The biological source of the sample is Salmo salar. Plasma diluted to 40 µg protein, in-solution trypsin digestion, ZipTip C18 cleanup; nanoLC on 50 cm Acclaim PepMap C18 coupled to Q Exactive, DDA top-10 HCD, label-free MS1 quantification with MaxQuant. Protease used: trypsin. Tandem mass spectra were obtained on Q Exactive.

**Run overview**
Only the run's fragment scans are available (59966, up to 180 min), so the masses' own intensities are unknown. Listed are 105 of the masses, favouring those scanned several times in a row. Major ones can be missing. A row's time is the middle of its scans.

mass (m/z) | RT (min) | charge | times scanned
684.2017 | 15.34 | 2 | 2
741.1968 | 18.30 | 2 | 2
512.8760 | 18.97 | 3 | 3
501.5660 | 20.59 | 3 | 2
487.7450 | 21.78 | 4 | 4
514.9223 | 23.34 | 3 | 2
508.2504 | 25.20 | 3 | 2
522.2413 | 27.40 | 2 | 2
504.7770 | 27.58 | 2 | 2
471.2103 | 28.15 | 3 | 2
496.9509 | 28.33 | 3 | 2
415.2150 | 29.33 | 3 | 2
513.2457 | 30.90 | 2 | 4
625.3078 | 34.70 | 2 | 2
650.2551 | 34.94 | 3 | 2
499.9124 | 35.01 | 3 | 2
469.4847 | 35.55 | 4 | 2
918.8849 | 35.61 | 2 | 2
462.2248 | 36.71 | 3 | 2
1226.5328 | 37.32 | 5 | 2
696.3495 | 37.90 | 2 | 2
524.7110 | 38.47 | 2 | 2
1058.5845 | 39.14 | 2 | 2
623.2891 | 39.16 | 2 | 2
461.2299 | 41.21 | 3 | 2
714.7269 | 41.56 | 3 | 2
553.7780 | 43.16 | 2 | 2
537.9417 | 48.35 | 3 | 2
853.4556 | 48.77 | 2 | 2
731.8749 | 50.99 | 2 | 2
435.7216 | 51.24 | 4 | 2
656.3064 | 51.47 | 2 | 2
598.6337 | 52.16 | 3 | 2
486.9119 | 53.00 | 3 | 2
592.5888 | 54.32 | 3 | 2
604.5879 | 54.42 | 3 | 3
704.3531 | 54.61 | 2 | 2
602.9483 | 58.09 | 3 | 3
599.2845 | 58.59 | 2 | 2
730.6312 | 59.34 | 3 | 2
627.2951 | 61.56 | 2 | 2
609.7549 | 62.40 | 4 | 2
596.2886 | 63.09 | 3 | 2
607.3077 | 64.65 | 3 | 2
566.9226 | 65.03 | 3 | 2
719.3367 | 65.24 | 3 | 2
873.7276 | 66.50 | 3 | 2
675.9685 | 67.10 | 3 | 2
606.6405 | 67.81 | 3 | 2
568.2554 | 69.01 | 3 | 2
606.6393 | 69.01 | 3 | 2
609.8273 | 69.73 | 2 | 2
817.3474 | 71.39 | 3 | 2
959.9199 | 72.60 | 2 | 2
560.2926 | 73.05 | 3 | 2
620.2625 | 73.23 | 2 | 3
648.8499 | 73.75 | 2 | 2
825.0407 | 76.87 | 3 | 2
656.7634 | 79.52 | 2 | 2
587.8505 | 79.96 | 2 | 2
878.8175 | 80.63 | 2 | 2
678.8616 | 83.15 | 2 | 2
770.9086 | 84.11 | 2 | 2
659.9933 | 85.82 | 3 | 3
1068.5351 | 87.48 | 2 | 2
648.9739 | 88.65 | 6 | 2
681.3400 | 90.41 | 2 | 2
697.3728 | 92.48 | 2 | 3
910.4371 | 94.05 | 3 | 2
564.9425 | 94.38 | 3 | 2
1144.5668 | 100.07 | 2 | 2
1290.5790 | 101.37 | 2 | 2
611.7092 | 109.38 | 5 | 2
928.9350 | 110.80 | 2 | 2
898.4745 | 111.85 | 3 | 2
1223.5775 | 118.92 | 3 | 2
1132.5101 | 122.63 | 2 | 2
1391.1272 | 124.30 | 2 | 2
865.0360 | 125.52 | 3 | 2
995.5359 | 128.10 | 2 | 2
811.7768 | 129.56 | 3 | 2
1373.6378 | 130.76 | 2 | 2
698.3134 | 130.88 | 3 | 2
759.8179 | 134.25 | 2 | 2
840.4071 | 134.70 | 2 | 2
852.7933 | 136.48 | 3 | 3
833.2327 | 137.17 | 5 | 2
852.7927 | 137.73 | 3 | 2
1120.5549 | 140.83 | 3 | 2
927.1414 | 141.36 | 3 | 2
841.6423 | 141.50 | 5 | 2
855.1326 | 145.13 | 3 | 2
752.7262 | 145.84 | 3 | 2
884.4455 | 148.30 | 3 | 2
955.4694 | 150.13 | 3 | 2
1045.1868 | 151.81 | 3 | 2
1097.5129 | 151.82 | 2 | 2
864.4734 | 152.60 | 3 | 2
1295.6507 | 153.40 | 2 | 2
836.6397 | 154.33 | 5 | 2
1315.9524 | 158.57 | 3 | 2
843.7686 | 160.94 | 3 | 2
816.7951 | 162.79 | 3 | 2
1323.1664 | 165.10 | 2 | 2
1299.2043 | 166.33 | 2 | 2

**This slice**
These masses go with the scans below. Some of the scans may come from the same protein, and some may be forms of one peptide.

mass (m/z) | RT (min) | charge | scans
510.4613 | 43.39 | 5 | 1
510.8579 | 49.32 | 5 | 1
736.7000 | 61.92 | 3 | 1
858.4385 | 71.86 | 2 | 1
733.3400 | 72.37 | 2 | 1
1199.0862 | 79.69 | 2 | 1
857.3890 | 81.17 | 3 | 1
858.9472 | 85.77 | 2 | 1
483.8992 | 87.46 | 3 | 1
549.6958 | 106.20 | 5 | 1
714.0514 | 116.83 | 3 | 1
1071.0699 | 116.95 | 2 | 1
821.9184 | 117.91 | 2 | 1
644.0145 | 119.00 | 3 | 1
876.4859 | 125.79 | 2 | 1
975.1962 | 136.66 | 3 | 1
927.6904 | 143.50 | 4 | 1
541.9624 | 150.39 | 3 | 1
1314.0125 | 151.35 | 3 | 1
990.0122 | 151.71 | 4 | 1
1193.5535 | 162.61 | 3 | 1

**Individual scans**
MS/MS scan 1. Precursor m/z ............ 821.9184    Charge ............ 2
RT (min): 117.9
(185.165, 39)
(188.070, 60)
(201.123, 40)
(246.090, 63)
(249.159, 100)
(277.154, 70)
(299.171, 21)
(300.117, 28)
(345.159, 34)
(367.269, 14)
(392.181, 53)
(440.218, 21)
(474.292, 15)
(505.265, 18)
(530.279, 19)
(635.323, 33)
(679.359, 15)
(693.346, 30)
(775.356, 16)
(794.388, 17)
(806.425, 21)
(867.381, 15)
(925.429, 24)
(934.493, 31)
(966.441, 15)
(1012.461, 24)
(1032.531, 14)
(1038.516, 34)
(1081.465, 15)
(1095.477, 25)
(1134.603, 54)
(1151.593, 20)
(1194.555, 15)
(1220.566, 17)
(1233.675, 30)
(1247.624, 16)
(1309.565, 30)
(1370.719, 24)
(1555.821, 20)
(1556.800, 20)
Plausible peptides:
1. MNVFILMDTSGSISK	0.90
From: C3/C5 convertase (si:ch1073-280e3.1, A0A1S3NRD5)
Peak assignments: {"246.09": "b2", "345.16": "b3", "679.36": "y7", "794.39": "y8", "925.43": "y9", "1038.52": "y10", "1151.59": "y11"}

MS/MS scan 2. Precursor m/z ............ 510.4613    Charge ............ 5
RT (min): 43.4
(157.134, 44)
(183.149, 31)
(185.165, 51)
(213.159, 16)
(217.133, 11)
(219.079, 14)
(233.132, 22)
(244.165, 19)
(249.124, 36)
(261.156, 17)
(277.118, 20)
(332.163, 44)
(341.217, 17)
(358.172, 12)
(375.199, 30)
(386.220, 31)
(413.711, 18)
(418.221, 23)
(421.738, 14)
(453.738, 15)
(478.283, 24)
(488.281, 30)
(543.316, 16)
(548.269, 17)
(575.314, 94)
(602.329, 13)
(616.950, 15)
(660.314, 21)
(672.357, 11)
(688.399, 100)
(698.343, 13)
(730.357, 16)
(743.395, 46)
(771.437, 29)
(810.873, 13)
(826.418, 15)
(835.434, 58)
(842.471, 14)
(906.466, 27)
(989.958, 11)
Plausible peptides:
1. VLFPIDDKNDKHYHHSFGGPPK	0.90
From: Alpha-2-antiplasmin isoform X1 (LOC106581172, A0ABM3DLQ9)
Peak assignments: {"185.17": "a2", "213.16": "b2", "244.17": "y2", "341.22": "y3", "413.71": "y8++", "602.33": "y6", "660.31": "y17+++", "730.36": "y19+++", "826.42": "y8", "989.96": "y17++"}
Further peaks fit a co-eluting peptide: LAM[+15.9949]LSINNK (2+, m/z 510.28): y2 261.16, b3 332.16, y3 375.20, y4 488.28, y5 575.31, y6 688.40, y7 835.43, y8 906.47

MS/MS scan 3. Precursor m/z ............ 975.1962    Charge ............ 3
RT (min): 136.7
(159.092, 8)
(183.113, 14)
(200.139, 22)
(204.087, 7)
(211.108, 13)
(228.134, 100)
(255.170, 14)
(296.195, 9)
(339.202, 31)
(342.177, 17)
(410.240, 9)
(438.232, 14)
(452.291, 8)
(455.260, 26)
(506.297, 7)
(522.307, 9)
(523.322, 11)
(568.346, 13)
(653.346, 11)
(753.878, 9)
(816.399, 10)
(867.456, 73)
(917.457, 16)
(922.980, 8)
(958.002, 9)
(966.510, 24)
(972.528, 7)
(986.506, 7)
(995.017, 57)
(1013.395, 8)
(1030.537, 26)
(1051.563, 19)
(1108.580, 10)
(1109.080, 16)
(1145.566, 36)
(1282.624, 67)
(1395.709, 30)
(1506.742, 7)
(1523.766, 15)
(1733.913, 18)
Plausible peptides: no confident match

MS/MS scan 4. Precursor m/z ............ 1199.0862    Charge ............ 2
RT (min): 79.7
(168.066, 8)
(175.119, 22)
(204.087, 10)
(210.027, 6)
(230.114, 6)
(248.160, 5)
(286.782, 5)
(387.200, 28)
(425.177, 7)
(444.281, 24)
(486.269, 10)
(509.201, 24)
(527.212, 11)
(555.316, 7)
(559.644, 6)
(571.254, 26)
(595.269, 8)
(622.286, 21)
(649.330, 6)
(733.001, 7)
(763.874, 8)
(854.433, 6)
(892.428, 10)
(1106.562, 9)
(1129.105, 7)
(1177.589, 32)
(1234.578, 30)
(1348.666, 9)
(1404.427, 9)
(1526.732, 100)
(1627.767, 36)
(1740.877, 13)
Plausible peptides:
1. QAENTLLTPHDATLNEYVPDR	0.99
From: C3/C5 convertase (si:ch1073-280e3.1, A0A1S3NRD5)
Peak assignments: {"175.12": "y1", "387.20": "y3", "425.18": "b4-H2O", "486.27": "y4", "527.21": "b5-NH3", "649.33": "y5", "763.87": "y13++", "854.43": "b8-NH3", "892.43": "y7", "1106.56": "y9", "1177.59": "y10", "1526.73": "y13", "1627.77": "y14", "1740.88": "y15"}

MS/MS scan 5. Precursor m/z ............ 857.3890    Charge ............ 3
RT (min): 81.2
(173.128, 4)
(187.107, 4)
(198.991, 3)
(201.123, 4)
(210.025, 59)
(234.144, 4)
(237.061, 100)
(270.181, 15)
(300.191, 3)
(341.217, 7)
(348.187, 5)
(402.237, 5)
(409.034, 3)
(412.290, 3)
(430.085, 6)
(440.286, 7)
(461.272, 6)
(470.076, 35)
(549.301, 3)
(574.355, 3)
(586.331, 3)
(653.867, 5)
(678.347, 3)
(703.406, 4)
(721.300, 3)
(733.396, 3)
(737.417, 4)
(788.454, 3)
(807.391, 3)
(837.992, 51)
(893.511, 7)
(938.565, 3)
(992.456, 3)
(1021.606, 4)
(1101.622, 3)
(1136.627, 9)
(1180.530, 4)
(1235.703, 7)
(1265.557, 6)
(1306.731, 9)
Plausible peptides:
1. SVIM[+15.9949]C[+57.0215]GVAQEDVSENQEEFGPTK	0.90
From: C3/C5 convertase (si:ch1073-280e3.1, A0A1S3NRD5)
Peak assignments: {"187.11": "b2", "300.19": "b3", "402.24": "y4", "549.30": "y5", "678.35": "y6", "807.39": "y7", "1265.56": "y11"}

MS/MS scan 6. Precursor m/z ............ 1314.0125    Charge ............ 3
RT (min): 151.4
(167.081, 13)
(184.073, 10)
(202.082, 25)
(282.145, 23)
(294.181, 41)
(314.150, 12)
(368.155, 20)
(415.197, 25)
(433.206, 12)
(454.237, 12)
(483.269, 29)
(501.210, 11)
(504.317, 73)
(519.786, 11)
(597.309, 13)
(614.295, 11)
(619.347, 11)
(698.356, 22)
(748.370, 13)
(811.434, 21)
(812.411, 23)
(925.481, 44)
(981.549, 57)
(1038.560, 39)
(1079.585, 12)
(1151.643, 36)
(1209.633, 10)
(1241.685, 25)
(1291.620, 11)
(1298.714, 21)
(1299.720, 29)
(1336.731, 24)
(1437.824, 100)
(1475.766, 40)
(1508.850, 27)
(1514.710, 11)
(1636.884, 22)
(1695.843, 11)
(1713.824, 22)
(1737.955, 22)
Plausible peptides:
1. SNPSFTLNQPFFFALMDDKTQAPVFLGIITNPNPR selected as M+2	0.80
2. SNPSFTLN[+0.9840]QPFFFALMDDKTQAPVFLGIITNPNPR selected as M+1	0.05
From: Alpha-2-antiplasmin isoform X1 (LOC106581172, A0ABM3DLQ9)
Peak assignments for the first candidate: {"184.07": "b2-H2O", "202.08": "b2", "368.16": "b4-H2O", "433.21": "internal PSFT", "483.27": "y4", "597.31": "y5", "698.36": "y6", "811.43": "y7", "981.55": "y9", "1241.69": "y11", "1437.82": "y13", "1508.85": "y14", "1636.88": "y15", "1737.96": "y16"}

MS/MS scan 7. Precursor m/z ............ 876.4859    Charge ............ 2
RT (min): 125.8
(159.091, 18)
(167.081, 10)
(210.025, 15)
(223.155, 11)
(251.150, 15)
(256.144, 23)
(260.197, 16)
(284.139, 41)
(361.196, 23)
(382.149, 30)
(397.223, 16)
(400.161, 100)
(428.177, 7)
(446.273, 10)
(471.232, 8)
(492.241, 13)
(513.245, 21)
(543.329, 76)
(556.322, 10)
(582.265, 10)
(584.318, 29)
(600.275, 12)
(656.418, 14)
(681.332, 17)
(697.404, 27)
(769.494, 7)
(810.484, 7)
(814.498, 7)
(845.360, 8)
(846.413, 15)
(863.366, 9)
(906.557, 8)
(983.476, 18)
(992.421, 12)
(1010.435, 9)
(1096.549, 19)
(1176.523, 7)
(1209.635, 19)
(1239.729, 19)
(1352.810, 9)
Plausible peptides:
1. DFHISVFHLLPWLK	0.99
From: C3/C5 convertase (si:ch1073-280e3.1, A0A1S3NRD5)
Peak assignments: {"159.09": "W immonium", "223.16": "internal HI-CO", "251.15": "internal HI", "256.14": "internal PW-CO", "260.20": "y2", "284.14": "internal PW", "382.15": "b3-H2O", "397.22": "internal LPW", "400.16": "b3", "446.27": "y3", "471.23": "internal SVFH", "492.24": "b8++", "513.25": "b4", "543.33": "y4", "582.27": "b5-H2O", "600.28": "b5", "656.42": "y5", "681.33": "b6-H2O", "769.49": "y6", "846.41": "b7", "906.56": "y7", "983.48": "b8", "1096.55": "b9", "1209.64": "b10", "1239.73": "y10", "1352.81": "y11"}

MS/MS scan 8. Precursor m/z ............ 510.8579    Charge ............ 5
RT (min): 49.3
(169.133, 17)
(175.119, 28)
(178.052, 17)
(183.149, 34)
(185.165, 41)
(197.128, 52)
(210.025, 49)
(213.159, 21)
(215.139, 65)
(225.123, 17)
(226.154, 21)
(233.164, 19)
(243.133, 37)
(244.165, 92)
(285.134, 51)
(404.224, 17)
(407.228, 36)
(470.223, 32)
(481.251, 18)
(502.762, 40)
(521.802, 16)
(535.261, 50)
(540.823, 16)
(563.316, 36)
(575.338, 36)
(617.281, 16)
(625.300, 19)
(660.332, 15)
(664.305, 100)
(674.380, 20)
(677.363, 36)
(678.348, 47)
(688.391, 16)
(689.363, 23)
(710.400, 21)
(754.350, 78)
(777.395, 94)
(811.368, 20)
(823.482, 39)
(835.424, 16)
Plausible peptides:
1. VLFPIDDKN[+0.9840]DKHYHHSFGGPPK selected as M+1	0.55
From: Alpha-2-antiplasmin isoform X1 (LOC106581172, A0ABM3DLQ9), if the peptide is right
Peak assignments: {"185.17": "a2", "213.16": "b2", "226.15": "y2-H2O", "244.17": "y2", "689.36": "y7", "811.37": "y14++"}

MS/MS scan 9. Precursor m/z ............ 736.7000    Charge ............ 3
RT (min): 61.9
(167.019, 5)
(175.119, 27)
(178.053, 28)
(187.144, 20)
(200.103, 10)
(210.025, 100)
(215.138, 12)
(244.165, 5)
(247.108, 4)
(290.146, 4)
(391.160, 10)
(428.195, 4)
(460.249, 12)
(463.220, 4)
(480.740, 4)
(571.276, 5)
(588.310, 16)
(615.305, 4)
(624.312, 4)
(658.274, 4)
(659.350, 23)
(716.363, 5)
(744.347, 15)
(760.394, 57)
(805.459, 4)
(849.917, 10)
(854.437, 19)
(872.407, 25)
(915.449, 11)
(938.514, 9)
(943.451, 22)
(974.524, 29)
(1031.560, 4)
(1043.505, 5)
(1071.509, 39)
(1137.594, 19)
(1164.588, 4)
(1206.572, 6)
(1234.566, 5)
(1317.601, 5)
Plausible peptides:
1. TLDREEQAQYTLTAQAVDR	0.99
From: Cadherin-11 (LOC106561988, A0A1S3KTK4)
Peak assignments: {"175.12": "y1", "187.14": "a2", "200.10": "internal QA", "215.14": "b2", "290.15": "y2", "428.20": "b7-NH3++", "460.25": "y4", "463.22": "b8-H2O++", "571.28": "y5-NH3", "588.31": "y5", "615.31": "b5", "624.31": "y11-H2O++", "659.35": "y6", "744.35": "b6", "760.39": "y7", "872.41": "b7", "915.45": "a8", "943.45": "b8", "974.52": "y9", "1043.51": "a9", "1071.51": "b9", "1137.59": "y10", "1206.57": "a10", "1234.57": "b10", "1317.60": "b11-H2O"}

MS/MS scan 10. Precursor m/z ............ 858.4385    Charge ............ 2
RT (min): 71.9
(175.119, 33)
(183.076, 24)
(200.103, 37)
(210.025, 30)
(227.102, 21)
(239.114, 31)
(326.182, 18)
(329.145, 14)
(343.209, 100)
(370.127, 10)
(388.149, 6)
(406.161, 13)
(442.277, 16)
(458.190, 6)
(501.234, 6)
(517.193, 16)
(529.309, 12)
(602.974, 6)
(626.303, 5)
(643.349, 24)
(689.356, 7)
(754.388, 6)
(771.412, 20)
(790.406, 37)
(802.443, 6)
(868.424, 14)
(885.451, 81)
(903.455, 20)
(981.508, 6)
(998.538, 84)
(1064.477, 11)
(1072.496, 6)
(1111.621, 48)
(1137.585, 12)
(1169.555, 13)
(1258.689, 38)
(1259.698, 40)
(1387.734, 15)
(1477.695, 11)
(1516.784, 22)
Plausible peptides:
1. AQEEFLLNQNSVPAR	0.99
From: C3/C5 convertase (LOC106569366, A0ABM3CUK0)
Peak assignments: {"175.12": "y1", "183.08": "b2-NH3", "200.10": "b2", "326.18": "y3-NH3", "329.15": "b3", "343.21": "y3", "388.15": "internal EEF-H2O", "406.16": "internal EEF", "442.28": "y4", "458.19": "b4", "529.31": "y5", "643.35": "y6", "754.39": "y7-NH3", "771.41": "y7", "868.42": "y8-NH3", "885.45": "y8", "981.51": "y9-NH3", "998.54": "y9", "1111.62": "y10", "1169.56": "b10-H2O", "1258.69": "y11", "1259.70": "y11 M+1", "1387.73": "y12", "1516.78": "y13"}

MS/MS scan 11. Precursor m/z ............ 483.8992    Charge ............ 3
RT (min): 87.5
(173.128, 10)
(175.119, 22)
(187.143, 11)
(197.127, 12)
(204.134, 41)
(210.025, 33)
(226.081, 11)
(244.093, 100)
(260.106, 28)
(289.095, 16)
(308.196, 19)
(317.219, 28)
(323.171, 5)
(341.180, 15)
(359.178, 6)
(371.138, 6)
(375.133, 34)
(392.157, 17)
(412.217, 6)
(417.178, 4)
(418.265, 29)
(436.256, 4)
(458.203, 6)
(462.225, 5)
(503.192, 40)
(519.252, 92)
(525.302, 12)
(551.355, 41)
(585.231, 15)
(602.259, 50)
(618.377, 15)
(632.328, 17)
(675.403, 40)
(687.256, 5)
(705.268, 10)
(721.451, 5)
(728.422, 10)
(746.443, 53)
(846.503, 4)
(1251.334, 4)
Plausible peptides:
1. C[+57.0215]QMGLDLLGSAER	0.99
From: C3/C5 convertase (si:ch1073-280e3.1, A0A1S3NRD5)
Peak assignments: {"175.12": "y1", "289.10": "b2", "462.23": "y4", "519.25": "y5", "632.33": "y6", "687.26": "b6-H2O", "705.27": "b6"}
Further peaks fit a co-eluting peptide: DQMQVVAGSLTLGK (3+, m/z 482.93): y2 204.13, b2 244.09, y3 317.22, b3 375.13, y4 418.27, b4 503.19, b5 602.26, y6 618.38, y7 675.40, y8 746.44

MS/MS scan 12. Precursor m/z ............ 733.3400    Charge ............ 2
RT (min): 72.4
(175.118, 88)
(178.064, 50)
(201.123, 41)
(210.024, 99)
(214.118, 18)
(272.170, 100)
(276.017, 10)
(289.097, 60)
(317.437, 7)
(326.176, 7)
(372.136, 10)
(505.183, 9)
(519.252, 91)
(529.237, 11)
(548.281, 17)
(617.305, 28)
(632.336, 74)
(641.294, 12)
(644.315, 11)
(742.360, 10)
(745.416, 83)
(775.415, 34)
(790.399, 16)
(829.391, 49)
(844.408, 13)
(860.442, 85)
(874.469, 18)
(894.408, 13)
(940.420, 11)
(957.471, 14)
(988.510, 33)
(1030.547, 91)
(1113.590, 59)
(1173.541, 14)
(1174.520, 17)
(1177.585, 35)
Relative to scan 11, the neutral mass is about 15.99 Da heavier. The peaks in common include scan 11's b2, y1, y5 and y6.
Plausible peptides:
1. C[+57.0215]QM[+15.9949]GLDLLGSAER	0.99
From: C3/C5 convertase (si:ch1073-280e3.1, A0A1S3NRD5)
Peak assignments: {"175.12": "y1", "289.10": "b2", "519.25": "y5", "632.34": "y6", "644.32": "y12-H2O++", "745.42": "y7", "860.44": "y8", "1030.55": "y10", "1113.59": "y11-CH4SO", "1177.59": "y11"}

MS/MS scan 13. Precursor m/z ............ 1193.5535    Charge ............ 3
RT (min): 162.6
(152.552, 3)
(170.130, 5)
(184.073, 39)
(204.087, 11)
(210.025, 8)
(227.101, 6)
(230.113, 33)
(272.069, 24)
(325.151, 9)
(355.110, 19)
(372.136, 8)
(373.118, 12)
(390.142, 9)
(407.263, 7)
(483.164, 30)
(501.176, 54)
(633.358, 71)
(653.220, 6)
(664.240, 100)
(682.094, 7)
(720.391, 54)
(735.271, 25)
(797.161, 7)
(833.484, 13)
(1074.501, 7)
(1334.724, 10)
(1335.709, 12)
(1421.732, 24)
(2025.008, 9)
Plausible peptides:
1. C[+57.0215]QTQYAFDSPSAVADAMGGSLSGVMDVLSPEFIK	0.60
From: C3/C5 convertase (si:ch1073-280e3.1, A0A1S3NRD5), if the peptide is right
Peak assignments: {"227.10": "internal PE", "230.11": "internal QT", "272.07": "b2-NH3", "372.14": "b3-H2O", "373.12": "b3-NH3", "390.14": "b3", "407.26": "y3", "501.18": "b4-NH3", "633.36": "y5", "664.24": "b5-NH3", "720.39": "y6", "735.27": "b6-NH3", "833.48": "y7", "1334.72": "y12", "1421.73": "y13"}

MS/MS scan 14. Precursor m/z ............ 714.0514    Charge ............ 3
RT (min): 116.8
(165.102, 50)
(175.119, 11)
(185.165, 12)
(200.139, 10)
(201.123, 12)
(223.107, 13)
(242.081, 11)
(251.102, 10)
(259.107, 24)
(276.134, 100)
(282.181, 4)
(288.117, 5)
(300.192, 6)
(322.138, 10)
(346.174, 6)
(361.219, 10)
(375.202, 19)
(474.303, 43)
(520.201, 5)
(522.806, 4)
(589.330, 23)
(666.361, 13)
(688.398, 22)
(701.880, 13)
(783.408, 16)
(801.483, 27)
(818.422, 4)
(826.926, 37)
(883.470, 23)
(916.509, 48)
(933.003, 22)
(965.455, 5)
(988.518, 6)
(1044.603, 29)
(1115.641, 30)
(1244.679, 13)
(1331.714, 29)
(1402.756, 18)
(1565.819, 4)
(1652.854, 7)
Plausible peptides:
1. FQVISYASQ[+0.9840]AKDIVDIVSR	0.99
From: C3/C5 convertase (si:ch1073-280e3.1, A0A1S3NRD5)
Peak assignments: {"175.12": "y1", "200.14": "internal AK", "201.12": "internal IS", "223.11": "internal SY-CO", "251.10": "internal SY", "259.11": "b2-NH3", "276.13": "b2", "282.18": "internal VIS-H2O", "288.12": "internal ASQ[+0.9840]", "300.19": "internal VIS", "322.14": "internal SYA", "361.22": "y3", "375.20": "b3", "474.30": "y4", "522.81": "y9++", "589.33": "y5", "666.36": "y12++", "688.40": "y6", "701.88": "y13++", "783.41": "y14++", "801.48": "y7", "826.93": "y15++", "883.47": "y16++", "916.51": "y8", "933.00": "y17++", "988.52": "y18-NH3++", "1044.60": "y9", "1115.64": "y10", "1244.68": "y11", "1331.71": "y12", "1402.76": "y13", "1565.82": "y14", "1652.85": "y15"}

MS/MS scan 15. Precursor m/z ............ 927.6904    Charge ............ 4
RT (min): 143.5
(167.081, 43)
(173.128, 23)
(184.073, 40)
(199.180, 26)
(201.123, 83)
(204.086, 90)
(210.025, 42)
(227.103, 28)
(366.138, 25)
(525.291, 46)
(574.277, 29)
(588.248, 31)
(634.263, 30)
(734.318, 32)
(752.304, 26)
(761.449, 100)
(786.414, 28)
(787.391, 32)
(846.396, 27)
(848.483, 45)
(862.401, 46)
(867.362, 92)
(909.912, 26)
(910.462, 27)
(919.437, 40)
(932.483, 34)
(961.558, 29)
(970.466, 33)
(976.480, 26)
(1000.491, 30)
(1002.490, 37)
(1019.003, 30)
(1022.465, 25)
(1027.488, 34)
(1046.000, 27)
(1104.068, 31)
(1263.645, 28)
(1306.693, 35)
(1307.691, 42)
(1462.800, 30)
Plausible peptides:
1. C[+57.0215]QTQYAFDSPSAVADAMGGSLSGVMDVLSPEFIKK selected as M+1	0.60
From: C3/C5 convertase (si:ch1073-280e3.1, A0A1S3NRD5), if the peptide is right
Peak assignments: {"752.30": "b6", "761.45": "y6", "848.48": "y7", "932.48": "y18++", "961.56": "y8", "1306.69": "y11", "1307.69": "y11 M+1", "1462.80": "y13"}

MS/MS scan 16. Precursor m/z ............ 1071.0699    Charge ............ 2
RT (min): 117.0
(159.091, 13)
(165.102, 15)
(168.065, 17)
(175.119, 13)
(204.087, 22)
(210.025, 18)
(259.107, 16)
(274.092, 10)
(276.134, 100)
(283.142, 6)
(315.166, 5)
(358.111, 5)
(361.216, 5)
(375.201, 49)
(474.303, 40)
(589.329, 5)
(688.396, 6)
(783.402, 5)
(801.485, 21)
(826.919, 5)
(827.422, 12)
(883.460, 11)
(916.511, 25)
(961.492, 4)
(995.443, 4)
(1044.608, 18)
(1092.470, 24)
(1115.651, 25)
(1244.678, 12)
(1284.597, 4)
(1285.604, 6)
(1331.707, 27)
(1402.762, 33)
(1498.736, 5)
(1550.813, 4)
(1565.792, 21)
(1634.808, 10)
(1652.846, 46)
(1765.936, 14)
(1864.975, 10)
Plausible peptides:
1. FQVISYASQ[+0.9840]AKDIVDIVSR selected as M+1	0.90
From: C3/C5 convertase (si:ch1073-280e3.1, A0A1S3NRD5)
Peak assignments: {"175.12": "y1", "259.11": "b2-NH3", "276.13": "b2", "315.17": "internal AKD", "361.22": "y3", "375.20": "b3", "474.30": "y4", "589.33": "y5", "688.40": "y6", "783.40": "y14++", "801.49": "y7", "826.92": "y15++", "827.42": "y15++ M+1", "883.46": "y16++", "916.51": "y8", "1044.61": "y9", "1115.65": "y10", "1244.68": "y11", "1331.71": "y12", "1402.76": "y13", "1565.79": "y14", "1634.81": "y15-H2O", "1652.85": "y15", "1765.94": "y16", "1864.98": "y17"}

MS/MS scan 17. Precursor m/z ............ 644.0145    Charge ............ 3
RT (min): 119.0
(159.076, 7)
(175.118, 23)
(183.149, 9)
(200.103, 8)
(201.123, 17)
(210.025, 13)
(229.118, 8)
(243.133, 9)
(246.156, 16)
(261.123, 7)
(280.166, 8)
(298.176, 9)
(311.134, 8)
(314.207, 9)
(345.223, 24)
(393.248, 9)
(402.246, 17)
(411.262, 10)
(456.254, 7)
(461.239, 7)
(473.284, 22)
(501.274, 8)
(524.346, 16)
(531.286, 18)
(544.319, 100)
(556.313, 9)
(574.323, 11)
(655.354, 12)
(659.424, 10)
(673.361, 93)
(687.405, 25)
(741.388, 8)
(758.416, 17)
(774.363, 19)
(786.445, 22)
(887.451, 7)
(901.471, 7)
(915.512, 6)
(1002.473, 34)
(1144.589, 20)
Plausible peptides:
1. YPLSLLIDNDLEAQVAR	0.99
From: Alpha-2-antiplasmin isoform X1 (LOC106581172, A0ABM3DLQ9)
Peak assignments: {"175.12": "y1", "200.10": "internal AQ", "201.12": "internal LS", "229.12": "internal ID", "243.13": "internal LE", "246.16": "y2", "261.12": "b2", "280.17": "internal PLS-H2O", "298.18": "internal PLS", "314.21": "internal LSL", "345.22": "y3", "411.26": "internal PLSL", "456.25": "y4-NH3", "461.24": "b4", "473.28": "y4", "524.35": "internal PLSLL", "544.32": "y5", "556.31": "b5-H2O", "574.32": "b5", "655.35": "y6-H2O", "673.36": "y6", "687.41": "b6", "786.45": "y7", "901.47": "y8", "915.51": "b8", "1144.59": "b10"}

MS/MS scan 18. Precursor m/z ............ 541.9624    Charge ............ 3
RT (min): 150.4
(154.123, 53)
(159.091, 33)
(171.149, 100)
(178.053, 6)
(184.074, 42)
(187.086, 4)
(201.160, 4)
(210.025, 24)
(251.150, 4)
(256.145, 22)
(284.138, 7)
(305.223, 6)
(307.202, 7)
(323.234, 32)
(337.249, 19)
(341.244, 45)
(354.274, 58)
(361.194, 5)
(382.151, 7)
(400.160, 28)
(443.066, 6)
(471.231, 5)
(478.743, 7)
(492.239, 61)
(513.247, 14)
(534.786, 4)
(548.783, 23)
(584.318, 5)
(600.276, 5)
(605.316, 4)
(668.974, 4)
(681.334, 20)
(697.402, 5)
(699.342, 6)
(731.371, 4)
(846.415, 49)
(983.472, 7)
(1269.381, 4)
Relative to scan 7, the neutral mass is about 128.09 Da lighter. The peaks in common include that scan's b3, b4, b5, b7, b8 and b8++.
Plausible peptides:
1. DFHISVFHLLPWL	0.99
From: C3/C5 convertase (si:ch1073-280e3.1, A0A1S3NRD5)
Peak assignments: {"159.09": "W immonium", "382.15": "b3-H2O", "400.16": "b3", "471.23": "internal SVFH", "492.24": "b8++", "513.25": "b4", "548.78": "b9++", "600.28": "b5", "605.32": "b10++", "681.33": "b6-H2O", "699.34": "b6", "846.42": "b7", "983.47": "b8"}

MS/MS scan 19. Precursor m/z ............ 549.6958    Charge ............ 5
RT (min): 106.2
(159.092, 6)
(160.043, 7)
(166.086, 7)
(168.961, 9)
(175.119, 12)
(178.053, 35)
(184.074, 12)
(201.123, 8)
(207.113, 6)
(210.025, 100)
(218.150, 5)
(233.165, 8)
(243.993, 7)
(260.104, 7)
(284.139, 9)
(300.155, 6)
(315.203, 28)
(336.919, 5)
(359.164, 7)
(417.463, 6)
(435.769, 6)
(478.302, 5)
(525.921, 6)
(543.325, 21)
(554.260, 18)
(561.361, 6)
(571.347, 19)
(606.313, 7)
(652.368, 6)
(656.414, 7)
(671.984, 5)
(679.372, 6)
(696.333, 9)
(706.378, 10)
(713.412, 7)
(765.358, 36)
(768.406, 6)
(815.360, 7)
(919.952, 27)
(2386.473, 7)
Plausible peptides:
1. SDRPPPDARDFHISVFHLLPWLK selected as M+1	0.90
From: C3/C5 convertase (si:ch1073-280e3.1, A0A1S3NRD5)
Peak assignments: {"159.09": "W immonium", "359.16": "b3", "543.33": "y4", "554.26": "b10++", "656.41": "y5", "696.33": "b12++", "765.36": "b7"}

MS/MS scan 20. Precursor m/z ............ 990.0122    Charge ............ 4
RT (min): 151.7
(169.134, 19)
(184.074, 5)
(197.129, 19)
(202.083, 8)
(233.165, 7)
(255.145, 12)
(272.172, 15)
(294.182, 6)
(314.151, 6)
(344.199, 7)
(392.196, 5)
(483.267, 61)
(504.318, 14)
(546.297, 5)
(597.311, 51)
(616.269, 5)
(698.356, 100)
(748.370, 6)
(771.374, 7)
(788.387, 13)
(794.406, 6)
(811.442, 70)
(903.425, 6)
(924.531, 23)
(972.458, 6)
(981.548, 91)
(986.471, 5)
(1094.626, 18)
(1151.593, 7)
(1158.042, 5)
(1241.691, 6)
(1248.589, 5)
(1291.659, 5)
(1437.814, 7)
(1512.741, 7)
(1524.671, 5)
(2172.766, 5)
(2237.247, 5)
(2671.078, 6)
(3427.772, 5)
Plausible peptides:
1. SNPSFTLNQPFFFALM[+15.9949]DDKTQAPVFLGIITNPNPR selected as M+3	0.75
2. SNPSFTLN[+0.9840]QPFFFALM[+15.9949]DDKTQAPVFLGIITNPNPR selected as M+2	0.05
From: Alpha-2-antiplasmin isoform X1 (LOC106581172, A0ABM3DLQ9), if the peptide is right
Peak assignments for the first candidate: {"169.13": "internal PV-CO", "184.07": "b2-H2O", "197.13": "internal PV", "202.08": "b2", "255.15": "y2-NH3", "272.17": "y2", "344.20": "internal PVF", "392.20": "internal PFF", "483.27": "y4", "597.31": "y5", "616.27": "b6-H2O", "698.36": "y6", "794.41": "y7-NH3", "811.44": "y7", "924.53": "y8", "981.55": "y9", "1094.63": "y10", "1241.69": "y11", "1437.81": "y13"}

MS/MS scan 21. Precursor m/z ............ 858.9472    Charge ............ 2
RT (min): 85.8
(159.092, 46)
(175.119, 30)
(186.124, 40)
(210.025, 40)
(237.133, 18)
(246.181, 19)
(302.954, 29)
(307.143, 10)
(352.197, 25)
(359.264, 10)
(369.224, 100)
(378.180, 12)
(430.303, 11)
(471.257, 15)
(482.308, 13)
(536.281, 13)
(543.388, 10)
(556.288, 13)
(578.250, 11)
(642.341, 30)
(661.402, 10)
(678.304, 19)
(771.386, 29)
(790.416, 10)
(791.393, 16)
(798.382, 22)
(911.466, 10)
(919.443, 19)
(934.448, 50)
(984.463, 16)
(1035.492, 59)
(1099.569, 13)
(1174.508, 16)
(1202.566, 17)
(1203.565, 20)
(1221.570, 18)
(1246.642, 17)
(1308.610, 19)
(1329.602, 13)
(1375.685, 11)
Plausible peptides:
1. NVKEFYDYDIALVK	0.99
From: C3/C5 convertase (si:ch1073-280e3.1, A0A1S3NRD5)
Peak assignments: {"186.12": "a2", "246.18": "y2", "359.26": "y3", "430.30": "y4", "471.26": "b4", "543.39": "y5", "1099.57": "y9", "1174.51": "b9", "1246.64": "y10", "1375.69": "y11"}
Further peaks fit a co-eluting peptide: KFTGDEIQYGQSWTYEC[+57.0215]LPPR (3+, m/z 859.07): y1 175.12, y3 369.22, y4 482.31, y5 642.34, y6 771.39, b7 791.39, y7 934.45, y8 1035.49, y9 1221.57, y10 1308.61

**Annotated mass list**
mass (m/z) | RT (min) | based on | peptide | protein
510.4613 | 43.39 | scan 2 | VLFPIDDKNDKHYHHSFGGPPK | Alpha-2-antiplasmin isoform X1 (A0ABM3DLQ9)
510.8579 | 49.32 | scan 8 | VLFPIDDKN[+0.9840]DKHYHHSFGGPPK selected as M+1 (uncertain) | Alpha-2-antiplasmin isoform X1 (A0ABM3DLQ9), if the peptide is right
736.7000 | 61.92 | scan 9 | TLDREEQAQYTLTAQAVDR | Cadherin-11 (A0A1S3KTK4)
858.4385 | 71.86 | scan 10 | AQEEFLLNQNSVPAR | C3/C5 convertase (A0ABM3CUK0)
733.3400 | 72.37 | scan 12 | C[+57.0215]QM[+15.9949]GLDLLGSAER | C3/C5 convertase (A0A1S3NRD5)
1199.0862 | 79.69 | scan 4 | QAENTLLTPHDATLNEYVPDR | C3/C5 convertase (A0A1S3NRD5)
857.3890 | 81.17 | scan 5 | SVIM[+15.9949]C[+57.0215]GVAQEDVSENQEEFGPTK | C3/C5 convertase (A0A1S3NRD5)
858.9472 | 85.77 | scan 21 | NVKEFYDYDIALVK | C3/C5 convertase (A0A1S3NRD5)
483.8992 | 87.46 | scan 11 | C[+57.0215]QMGLDLLGSAER | C3/C5 convertase (A0A1S3NRD5)
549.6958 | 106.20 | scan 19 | SDRPPPDARDFHISVFHLLPWLK selected as M+1 | C3/C5 convertase (A0A1S3NRD5)
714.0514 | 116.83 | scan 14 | FQVISYASQ[+0.9840]AKDIVDIVSR | C3/C5 convertase (A0A1S3NRD5)
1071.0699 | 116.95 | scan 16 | FQVISYASQ[+0.9840]AKDIVDIVSR selected as M+1 | C3/C5 convertase (A0A1S3NRD5)
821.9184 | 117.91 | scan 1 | MNVFILMDTSGSISK | C3/C5 convertase (A0A1S3NRD5)
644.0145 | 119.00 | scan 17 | YPLSLLIDNDLEAQVAR | Alpha-2-antiplasmin isoform X1 (A0ABM3DLQ9)
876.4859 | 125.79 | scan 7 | DFHISVFHLLPWLK | C3/C5 convertase (A0A1S3NRD5)
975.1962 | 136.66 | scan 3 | unassigned | -
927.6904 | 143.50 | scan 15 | C[+57.0215]QTQYAFDSPSAVADAMGGSLSGVMDVLSPEFIKK selected as M+1 (uncertain) | C3/C5 convertase (A0A1S3NRD5), if the peptide is right
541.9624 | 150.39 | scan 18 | DFHISVFHLLPWL | C3/C5 convertase (A0A1S3NRD5)
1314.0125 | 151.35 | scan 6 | SNPSFTLNQPFFFALMDDKTQAPVFLGIITNPNPR selected as M+2 (uncertain) | Alpha-2-antiplasmin isoform X1 (A0ABM3DLQ9)
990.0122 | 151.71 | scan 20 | SNPSFTLNQPFFFALM[+15.9949]DDKTQAPVFLGIITNPNPR selected as M+3 (uncertain) | Alpha-2-antiplasmin isoform X1 (A0ABM3DLQ9), if the peptide is right
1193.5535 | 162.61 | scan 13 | C[+57.0215]QTQYAFDSPSAVADAMGGSLSGVMDVLSPEFIK (uncertain) | C3/C5 convertase (A0A1S3NRD5), if the peptide is right

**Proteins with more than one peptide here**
- Scans 1, 4, 5, 7, 11, 12, 14, 16, 18, 19 and 21: 9 peptides of C3/C5 convertase (si:ch1073-280e3.1, A0A1S3NRD5). These scans cover residues 215-227, 293-307, 333-351, 502-524, 608-621, 700-720 and 772-794 of its 808 residues. Scans 13 and 15 may belong here too.
- Scans 2, 6 and 17: 3 peptides of Alpha-2-antiplasmin isoform X1 (LOC106581172, A0ABM3DLQ9). These scans cover residues 295-311, 426-460 and 476-497 of its 497 residues. Scans 8 and 20 may belong here too.